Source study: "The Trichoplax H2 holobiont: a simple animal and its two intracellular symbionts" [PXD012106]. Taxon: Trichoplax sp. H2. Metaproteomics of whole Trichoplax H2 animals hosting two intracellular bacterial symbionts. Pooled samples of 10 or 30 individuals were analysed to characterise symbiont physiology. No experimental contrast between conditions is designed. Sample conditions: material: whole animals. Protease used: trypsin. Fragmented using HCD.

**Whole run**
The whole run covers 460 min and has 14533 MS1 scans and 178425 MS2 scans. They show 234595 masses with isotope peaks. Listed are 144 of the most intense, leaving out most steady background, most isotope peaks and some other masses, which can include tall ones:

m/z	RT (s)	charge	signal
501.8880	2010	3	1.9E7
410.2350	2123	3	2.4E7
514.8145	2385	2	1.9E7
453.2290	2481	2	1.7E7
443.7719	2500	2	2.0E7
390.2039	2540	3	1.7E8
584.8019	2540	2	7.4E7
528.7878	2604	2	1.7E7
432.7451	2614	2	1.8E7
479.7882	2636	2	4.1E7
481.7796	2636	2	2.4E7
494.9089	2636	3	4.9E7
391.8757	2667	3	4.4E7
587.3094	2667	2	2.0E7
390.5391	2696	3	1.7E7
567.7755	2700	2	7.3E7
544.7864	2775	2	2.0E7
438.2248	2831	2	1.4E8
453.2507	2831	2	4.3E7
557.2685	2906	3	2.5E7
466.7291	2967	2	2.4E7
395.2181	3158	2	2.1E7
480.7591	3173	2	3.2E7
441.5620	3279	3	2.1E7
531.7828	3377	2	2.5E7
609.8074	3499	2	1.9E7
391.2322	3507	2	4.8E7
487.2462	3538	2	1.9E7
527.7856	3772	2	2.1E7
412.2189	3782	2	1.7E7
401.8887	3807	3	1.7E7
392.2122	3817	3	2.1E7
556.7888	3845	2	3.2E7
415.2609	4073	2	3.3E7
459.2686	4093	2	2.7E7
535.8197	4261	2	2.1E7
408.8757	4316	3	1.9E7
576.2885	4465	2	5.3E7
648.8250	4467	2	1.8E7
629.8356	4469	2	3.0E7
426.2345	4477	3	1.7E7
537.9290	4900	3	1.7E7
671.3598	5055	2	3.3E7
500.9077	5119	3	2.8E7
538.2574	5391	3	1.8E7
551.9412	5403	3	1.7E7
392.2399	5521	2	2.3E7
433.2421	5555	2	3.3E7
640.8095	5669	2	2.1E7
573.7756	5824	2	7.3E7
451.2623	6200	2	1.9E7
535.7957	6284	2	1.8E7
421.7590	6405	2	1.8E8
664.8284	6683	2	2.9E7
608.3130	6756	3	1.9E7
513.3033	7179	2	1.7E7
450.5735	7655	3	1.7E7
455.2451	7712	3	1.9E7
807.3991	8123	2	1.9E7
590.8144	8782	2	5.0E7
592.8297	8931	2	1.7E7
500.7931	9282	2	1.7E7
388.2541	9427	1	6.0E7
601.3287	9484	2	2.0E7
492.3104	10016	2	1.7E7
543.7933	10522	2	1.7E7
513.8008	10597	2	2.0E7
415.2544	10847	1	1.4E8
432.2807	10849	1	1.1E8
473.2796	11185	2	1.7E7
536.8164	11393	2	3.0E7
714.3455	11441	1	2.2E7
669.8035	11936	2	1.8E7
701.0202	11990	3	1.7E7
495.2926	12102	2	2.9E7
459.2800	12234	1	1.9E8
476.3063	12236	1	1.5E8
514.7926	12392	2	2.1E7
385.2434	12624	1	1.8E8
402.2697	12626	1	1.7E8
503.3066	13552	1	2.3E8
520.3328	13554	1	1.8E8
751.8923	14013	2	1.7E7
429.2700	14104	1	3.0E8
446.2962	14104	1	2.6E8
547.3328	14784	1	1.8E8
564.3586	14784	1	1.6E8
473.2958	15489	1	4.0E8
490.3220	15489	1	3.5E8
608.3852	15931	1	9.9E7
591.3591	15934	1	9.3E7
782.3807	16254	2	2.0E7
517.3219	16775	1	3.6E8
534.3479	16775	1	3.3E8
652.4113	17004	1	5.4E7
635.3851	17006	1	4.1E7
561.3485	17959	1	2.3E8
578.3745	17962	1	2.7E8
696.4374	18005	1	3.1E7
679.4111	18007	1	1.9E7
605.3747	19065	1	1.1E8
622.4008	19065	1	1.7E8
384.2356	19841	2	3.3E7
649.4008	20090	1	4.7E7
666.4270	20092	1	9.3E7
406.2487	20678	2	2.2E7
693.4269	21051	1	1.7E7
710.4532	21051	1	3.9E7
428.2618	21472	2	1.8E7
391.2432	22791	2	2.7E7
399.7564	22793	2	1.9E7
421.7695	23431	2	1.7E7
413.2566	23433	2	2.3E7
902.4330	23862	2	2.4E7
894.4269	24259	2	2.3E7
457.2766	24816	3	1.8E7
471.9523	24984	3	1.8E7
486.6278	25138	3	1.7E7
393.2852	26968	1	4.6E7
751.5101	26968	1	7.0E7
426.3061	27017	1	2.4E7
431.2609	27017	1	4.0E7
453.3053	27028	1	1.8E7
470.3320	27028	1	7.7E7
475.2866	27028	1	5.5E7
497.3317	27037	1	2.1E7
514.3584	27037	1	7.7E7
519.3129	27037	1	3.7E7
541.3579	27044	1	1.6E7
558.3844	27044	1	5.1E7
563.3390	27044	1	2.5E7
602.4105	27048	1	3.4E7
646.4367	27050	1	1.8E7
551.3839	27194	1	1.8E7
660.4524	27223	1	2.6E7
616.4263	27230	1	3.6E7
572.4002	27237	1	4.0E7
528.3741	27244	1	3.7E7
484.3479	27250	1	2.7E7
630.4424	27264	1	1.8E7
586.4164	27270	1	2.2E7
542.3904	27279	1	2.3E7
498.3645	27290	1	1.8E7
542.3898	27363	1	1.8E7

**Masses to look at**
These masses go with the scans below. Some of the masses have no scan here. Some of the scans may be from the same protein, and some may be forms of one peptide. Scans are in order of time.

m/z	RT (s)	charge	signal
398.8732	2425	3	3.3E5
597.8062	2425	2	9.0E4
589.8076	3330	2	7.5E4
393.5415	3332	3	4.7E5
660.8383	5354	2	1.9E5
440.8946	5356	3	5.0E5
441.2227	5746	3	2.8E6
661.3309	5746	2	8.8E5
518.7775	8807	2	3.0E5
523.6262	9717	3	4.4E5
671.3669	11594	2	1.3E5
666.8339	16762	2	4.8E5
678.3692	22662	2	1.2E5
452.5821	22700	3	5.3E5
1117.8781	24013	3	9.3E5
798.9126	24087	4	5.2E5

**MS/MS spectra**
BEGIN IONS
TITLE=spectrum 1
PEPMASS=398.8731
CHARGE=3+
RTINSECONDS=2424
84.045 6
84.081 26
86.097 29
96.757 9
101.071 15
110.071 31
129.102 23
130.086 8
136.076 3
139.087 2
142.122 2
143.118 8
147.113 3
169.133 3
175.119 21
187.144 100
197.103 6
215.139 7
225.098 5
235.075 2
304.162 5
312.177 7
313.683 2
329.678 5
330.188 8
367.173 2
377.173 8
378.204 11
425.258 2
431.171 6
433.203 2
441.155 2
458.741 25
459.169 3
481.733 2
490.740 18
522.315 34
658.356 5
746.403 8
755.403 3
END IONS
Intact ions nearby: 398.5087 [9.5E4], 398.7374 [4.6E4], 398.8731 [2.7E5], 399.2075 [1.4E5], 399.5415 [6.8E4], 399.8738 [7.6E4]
Putative peptide: TLSM[Oxidation]SHPLHR (99%)
Protein: Lipoxygenase domain-containing protein (TRIADDRAFT_63720, B3RR87, Trichoplax adhaerens)
Matched peaks: Imm-L/I (86.097), Imm-H (110.071), y1 (175.119), a2 (187.144), int SH-CO (197.103), b2 (215.139), int SH (225.098), int SM[Oxidation] (235.075), y2 (312.177), y5^2+ (330.188), y3 (425.258), y8-CH4SO^2+ (458.741), y8-H2O^2+ (481.733), y8^2+ (490.740), y4 (522.315), y6 (746.403)

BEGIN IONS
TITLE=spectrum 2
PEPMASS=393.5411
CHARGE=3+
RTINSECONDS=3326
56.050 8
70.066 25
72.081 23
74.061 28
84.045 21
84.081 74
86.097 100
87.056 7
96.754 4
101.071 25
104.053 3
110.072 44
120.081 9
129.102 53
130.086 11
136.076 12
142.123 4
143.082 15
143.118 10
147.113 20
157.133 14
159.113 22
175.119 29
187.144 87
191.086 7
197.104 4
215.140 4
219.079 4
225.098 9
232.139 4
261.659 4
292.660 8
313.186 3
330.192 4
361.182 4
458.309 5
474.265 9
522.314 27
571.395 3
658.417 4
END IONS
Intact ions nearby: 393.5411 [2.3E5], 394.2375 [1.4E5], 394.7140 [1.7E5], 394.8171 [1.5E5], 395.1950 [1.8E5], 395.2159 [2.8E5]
Compared with scan 1, the neutral mass is about 16.00 Da lighter. The peaks in common include that scan's b2, y1, y4 and y5^2+.
Putative peptide: TLSMSHPLHR (90%)
Protein: Lipoxygenase domain-containing protein (TRIADDRAFT_63720, B3RR87, Trichoplax adhaerens)
Matched peaks: Imm-P (70.066), a1 (74.061), Imm-L/I (86.097), Imm-M (104.053), Imm-H (110.072), y1 (175.119), a2 (187.144), int SM-CO (191.086), int SH-CO (197.104), b2 (215.140), int SM (219.079), int SH (225.098), y4^2+ (261.659), y5^2+ (330.192), y4 (522.314)

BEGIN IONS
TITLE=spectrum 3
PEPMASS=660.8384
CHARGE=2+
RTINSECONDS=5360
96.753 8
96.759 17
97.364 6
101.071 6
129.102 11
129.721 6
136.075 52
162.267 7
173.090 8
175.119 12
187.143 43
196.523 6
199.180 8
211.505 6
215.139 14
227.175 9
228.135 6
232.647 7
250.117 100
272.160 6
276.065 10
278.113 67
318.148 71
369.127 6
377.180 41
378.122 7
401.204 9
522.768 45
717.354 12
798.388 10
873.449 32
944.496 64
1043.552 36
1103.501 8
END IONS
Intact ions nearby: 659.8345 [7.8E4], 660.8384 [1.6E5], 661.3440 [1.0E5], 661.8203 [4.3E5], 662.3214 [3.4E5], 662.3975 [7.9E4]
Putative peptide: NYVAGVVNGHYK (90%)
Protein: Lipoxygenase domain-containing protein (TRIADDRAFT_63720, B3RR87, Trichoplax adhaerens)
Matched peaks: y1-H2O (129.102), Imm-Y (136.075), int VAG (228.135), a2 (250.117), b2 (278.113), b3 (377.180), y6 (717.354), y8 (873.449), y9 (944.496), y10 (1043.552)

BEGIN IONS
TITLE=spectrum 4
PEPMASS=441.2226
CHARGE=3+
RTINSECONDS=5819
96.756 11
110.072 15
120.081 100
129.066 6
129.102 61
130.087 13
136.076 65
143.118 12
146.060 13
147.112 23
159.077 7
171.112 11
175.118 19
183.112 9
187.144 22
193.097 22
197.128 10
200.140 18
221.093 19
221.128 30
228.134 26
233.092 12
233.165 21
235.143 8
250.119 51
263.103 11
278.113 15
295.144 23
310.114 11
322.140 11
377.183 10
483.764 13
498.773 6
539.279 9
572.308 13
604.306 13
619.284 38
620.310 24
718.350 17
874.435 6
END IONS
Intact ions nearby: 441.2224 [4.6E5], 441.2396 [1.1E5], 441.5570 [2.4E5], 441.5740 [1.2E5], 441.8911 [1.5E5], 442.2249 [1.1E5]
Relative to scan 3, this peptide measures about 0.98 Da heavier. Recurring here: scan 3's b2 and b3. Moved by the same mass: scan 3's y6 to 718.350, y8 to 874.435.
Putative peptide: NYVAGVVN[Deamidated]GHYK (95%)
Protein: Lipoxygenase domain-containing protein (TRIADDRAFT_63720, B3RR87, Trichoplax adhaerens)
Matched peaks: Imm-H (110.072), y1-H2O (129.102), y1-NH3 (130.087), Imm-Y (136.076), y1 (147.112), int VAG (228.134), a2 (250.119), b2 (278.113), int N[Deamidated]GH (310.114), b3 (377.183), b6 (604.306), y5 (619.284), y6 (718.350), y8 (874.435)

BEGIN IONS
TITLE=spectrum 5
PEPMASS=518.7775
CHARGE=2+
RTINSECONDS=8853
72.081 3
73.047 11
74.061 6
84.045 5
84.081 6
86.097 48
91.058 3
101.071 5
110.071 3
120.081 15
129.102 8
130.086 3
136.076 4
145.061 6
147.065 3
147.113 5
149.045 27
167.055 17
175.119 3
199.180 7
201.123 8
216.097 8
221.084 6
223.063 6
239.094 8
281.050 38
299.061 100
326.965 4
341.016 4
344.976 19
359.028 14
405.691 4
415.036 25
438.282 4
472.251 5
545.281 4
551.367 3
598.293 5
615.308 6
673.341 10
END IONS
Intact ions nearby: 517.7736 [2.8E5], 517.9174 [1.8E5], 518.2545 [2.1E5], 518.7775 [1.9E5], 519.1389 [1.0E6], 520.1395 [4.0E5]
Putative peptide: ILPDYPYR (90%)
Protein: Lipoxygenase domain-containing protein (TRIADDRAFT_63720, B3RR87, Trichoplax adhaerens)
Matched peaks: Imm-L/I (86.097), Imm-Y (136.076), y1 (175.119), a2 (199.180), y6^2+ (405.691), y4 (598.293)

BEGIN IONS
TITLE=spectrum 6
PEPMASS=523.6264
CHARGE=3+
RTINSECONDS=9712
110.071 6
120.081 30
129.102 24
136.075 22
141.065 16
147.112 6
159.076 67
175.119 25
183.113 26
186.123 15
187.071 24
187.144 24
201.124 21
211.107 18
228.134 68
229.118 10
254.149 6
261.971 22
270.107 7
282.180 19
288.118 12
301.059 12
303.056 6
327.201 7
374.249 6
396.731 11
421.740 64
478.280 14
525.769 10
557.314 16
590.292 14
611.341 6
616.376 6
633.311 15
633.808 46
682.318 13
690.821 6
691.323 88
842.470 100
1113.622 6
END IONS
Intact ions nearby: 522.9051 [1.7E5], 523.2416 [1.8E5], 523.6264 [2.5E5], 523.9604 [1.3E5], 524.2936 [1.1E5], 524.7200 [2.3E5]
Putative peptide: LNVEGTLPEEIKAR (99%)
Protein: Lipoxygenase domain-containing protein (TRIADDRAFT_63720, B3RR87, Trichoplax adhaerens)
Matched peaks: y1 (175.119), b2-NH3 (211.107), b2 (228.134), int EGT-H2O (270.107), int EGT (288.118), b3 (327.201), y3 (374.249), y7^2+ (421.740), y8^2+ (478.280), y10^2+ (557.314), y5 (616.376), y7 (842.470), y10 (1113.622)

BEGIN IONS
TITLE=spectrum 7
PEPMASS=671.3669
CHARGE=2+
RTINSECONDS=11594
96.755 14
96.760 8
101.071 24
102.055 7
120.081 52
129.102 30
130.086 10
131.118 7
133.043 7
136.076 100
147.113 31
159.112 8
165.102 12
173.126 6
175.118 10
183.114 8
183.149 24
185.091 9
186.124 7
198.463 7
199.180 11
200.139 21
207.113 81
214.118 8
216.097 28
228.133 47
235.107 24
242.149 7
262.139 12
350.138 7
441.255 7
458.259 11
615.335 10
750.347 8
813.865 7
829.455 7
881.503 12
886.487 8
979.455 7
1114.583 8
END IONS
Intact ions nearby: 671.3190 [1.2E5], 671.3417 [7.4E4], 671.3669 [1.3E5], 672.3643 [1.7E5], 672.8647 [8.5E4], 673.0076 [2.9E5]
Compared with scan 6, the neutral mass is about 227.14 Da lighter. Recurring here: scan 6's b2. Shifted by that mass: that scan's y3 to 147.113 (y1 here), y7 to 615.335 (y5 here), y10 to 886.487 (y8 here).
Putative peptide: LNVEGTLPEEIK (90%)
Protein: Lipoxygenase domain-containing protein (TRIADDRAFT_63720, B3RR87, Trichoplax adhaerens)
Matched peaks: Imm-E (102.055), y1-H2O (129.102), y1-NH3 (130.086), y1 (147.113), a2 (200.139), b2 (228.133), y5 (615.335), y7 (829.455), y8 (886.487)

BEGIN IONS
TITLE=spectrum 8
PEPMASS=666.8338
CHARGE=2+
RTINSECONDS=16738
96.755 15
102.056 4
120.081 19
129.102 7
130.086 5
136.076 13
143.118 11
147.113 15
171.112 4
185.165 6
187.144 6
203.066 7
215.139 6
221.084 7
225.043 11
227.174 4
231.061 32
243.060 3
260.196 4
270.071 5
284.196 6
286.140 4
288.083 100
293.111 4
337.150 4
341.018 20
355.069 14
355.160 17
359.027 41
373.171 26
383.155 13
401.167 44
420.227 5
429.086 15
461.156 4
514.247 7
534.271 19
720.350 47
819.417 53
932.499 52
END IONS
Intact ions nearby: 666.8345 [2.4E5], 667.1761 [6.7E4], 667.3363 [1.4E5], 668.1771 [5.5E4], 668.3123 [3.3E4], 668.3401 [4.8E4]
Putative peptide: DDGLLVWNC[Carbamidomethyl]IK (99%)
Protein: Lipoxygenase domain-containing protein (TRIADDRAFT_63720, B3RR87, Trichoplax adhaerens)
Matched peaks: y1-H2O (129.102), y1-NH3 (130.086), int GL-CO (143.118), y1 (147.113), int GL (171.112), a2 (203.066), int LL (227.174), b2 (231.061), y2 (260.196), b3-H2O (270.071), int GLL (284.196), int DGL (286.140), b3 (288.083), a4 (373.171), b4-H2O (383.155), b4 (401.167), y3 (420.227), int WNC[Carbamidomethyl] (461.156), b5 (514.247), y4 (534.271), y5 (720.350), y6 (819.417), y7 (932.499)

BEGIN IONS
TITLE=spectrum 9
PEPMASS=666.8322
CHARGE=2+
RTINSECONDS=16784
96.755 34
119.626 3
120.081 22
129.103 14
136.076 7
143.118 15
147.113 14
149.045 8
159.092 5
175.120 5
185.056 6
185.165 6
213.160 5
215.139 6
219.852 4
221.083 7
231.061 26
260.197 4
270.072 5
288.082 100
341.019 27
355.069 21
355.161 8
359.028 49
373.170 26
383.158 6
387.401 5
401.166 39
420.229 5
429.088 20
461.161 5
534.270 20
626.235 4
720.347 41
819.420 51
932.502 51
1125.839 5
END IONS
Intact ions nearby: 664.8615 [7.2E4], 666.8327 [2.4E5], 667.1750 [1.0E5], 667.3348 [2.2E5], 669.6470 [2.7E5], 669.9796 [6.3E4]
Same precursor as scan 8. The peaks in common include that scan's b4, y1, y2, y3, y4, y5, y6 and y7.
Putative peptide: DDGLLVWNC[Carbamidomethyl]IK (99%)
Protein: Lipoxygenase domain-containing protein (TRIADDRAFT_63720, B3RR87, Trichoplax adhaerens)
Matched peaks: y1-H2O (129.103), y1 (147.113), Imm-W (159.092), int LV-CO (185.165), int LV (213.160), b2 (231.061), y2 (260.197), b3-H2O (270.072), b3 (288.082), a4 (373.170), b4-H2O (383.158), b4 (401.166), y3 (420.229), int WNC[Carbamidomethyl] (461.161), y4 (534.270), y5 (720.347), y6 (819.420), y7 (932.502)

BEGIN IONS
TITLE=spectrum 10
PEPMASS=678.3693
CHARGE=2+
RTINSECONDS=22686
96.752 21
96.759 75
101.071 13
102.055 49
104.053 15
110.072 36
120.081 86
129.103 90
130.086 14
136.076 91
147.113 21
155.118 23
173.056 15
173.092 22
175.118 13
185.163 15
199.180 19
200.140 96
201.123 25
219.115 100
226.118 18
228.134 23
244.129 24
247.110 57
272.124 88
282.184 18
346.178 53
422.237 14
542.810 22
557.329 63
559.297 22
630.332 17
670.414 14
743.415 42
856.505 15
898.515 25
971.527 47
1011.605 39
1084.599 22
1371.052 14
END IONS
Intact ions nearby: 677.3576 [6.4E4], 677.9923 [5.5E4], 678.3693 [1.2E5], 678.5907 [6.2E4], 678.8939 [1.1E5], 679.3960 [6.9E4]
Putative peptide: DGVLDIIAHQFK (99%)
Protein: Lipoxygenase domain-containing protein (TRIADDRAFT_63720, B3RR87, Trichoplax adhaerens)
Matched peaks: Imm-Q (101.071), Imm-H (110.072), Imm-F (120.081), y1-H2O (129.103), y1-NH3 (130.086), y1 (147.113), b2 (173.056), a3 (244.129), b3 (272.124), y3 (422.237), y9^2+ (542.810), y4 (559.297), y5 (630.332), y6 (743.415), y7 (856.505), y8 (971.527), y9 (1084.599)

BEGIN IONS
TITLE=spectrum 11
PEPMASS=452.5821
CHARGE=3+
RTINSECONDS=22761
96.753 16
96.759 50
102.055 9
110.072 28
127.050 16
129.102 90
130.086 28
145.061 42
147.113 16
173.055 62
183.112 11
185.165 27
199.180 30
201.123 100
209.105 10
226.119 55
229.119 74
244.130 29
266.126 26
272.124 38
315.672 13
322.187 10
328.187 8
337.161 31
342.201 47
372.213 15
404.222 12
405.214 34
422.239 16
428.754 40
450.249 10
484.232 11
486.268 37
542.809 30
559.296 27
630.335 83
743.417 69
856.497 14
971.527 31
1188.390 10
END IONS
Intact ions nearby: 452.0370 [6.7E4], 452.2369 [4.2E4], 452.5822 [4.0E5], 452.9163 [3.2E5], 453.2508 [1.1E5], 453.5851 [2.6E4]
The same neutral mass as scan 10, at another charge. Shared peaks include scan 10's y1, y3, y4, y5, y6, y7, y8 and y9^2+.
Putative peptide: DGVLDIIAHQFK (99%)
Protein: Lipoxygenase domain-containing protein (TRIADDRAFT_63720, B3RR87, Trichoplax adhaerens)
Matched peaks: Imm-H (110.072), y1-H2O (129.102), y1-NH3 (130.086), a2 (145.061), y1 (147.113), b2 (173.055), int LD-CO (201.123), int LD (229.119), a3 (244.130), int HQ (266.126), b3 (272.124), y5^2+ (315.672), int IAH (322.187), int VLD (328.187), int AHQ (337.161), int LDI (342.201), y6^2+ (372.213), y3-NH3 (405.214), y3 (422.239), y7^2+ (428.754), int AHQF (484.232), y8^2+ (486.268), y9^2+ (542.809), y4 (559.296), y5 (630.335), y6 (743.417), y7 (856.497), y8 (971.527)

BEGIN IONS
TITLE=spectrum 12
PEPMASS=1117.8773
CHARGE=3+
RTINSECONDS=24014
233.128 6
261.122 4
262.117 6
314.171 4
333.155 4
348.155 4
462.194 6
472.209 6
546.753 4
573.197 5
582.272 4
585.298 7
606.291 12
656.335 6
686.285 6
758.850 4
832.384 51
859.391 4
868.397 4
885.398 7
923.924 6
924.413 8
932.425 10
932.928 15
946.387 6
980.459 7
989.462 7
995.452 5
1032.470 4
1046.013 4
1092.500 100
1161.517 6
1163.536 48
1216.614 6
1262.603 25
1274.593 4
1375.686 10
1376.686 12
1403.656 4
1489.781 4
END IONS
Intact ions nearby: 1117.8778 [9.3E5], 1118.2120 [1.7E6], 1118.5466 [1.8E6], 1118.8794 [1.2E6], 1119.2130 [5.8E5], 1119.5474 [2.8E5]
Putative peptide: NKNDIANDFELQNFAEILVAPYPEGC[Carbamidomethyl]EIK (99%)
Protein: Lipoxygenase domain-containing protein (TRIADDRAFT_63720, B3RR87, Trichoplax adhaerens)
Matched peaks: int PY-CO (233.128), int PY (261.122), int NF (262.117), int AEI (314.171), int NFA (333.155), int FAE (348.155), int NFAE (462.194), b4 (472.209), y9^2+ (546.753), int PEGC[Carbamidomethyl]E (573.197), y10^2+ (582.272), b5 (585.298), y5 (606.291), b6 (656.335), b13^2+ (758.850), y7 (832.384), b15-NH3^2+ (859.391), b8 (885.398), b16^2+ (932.425), b16^2+ iso1 (932.928), b17-NH3^2+ (980.459), y8 (995.452), b9 (1032.470), y9 (1092.500), b10 (1161.517), y10 (1163.536), y11 (1262.603), b11 (1274.593), y12 (1375.686), y12 iso1 (1376.686)

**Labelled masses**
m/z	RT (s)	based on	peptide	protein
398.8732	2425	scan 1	TLSM[Oxidation]SHPLHR	Lipoxygenase domain-containing protein (B3RR87)
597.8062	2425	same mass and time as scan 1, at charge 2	TLSM[Oxidation]SHPLHR	Lipoxygenase domain-containing protein (B3RR87)
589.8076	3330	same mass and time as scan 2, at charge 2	TLSMSHPLHR	Lipoxygenase domain-containing protein (B3RR87)
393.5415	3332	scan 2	TLSMSHPLHR	Lipoxygenase domain-containing protein (B3RR87)
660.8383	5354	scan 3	NYVAGVVNGHYK	Lipoxygenase domain-containing protein (B3RR87)
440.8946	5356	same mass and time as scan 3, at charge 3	NYVAGVVNGHYK	Lipoxygenase domain-containing protein (B3RR87)
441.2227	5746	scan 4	NYVAGVVN[Deamidated]GHYK	Lipoxygenase domain-containing protein (B3RR87)
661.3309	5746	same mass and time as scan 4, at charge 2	NYVAGVVN[Deamidated]GHYK	Lipoxygenase domain-containing protein (B3RR87)
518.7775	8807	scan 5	ILPDYPYR	Lipoxygenase domain-containing protein (B3RR87)
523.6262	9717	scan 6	LNVEGTLPEEIKAR	Lipoxygenase domain-containing protein (B3RR87)
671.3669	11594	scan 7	LNVEGTLPEEIK	Lipoxygenase domain-containing protein (B3RR87)
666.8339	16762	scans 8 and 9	DDGLLVWNC[Carbamidomethyl]IK	Lipoxygenase domain-containing protein (B3RR87)
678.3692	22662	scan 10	DGVLDIIAHQFK	Lipoxygenase domain-containing protein (B3RR87)
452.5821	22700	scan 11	DGVLDIIAHQFK	Lipoxygenase domain-containing protein (B3RR87)
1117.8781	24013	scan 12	NKNDIANDFELQNFAEILVAPYPEGC[Carbamidomethyl]EIK	Lipoxygenase domain-containing protein (B3RR87)
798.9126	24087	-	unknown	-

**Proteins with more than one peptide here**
- Scans 1, 2, 3, 4, 5, 6, 7, 8, 9, 10, 11 and 12: 8 peptides of Lipoxygenase domain-containing protein (TRIADDRAFT_63720, B3RR87, Trichoplax adhaerens). These scans cover residues 382-391, 427-438, 442-455 and 462-521 of its 660 residues.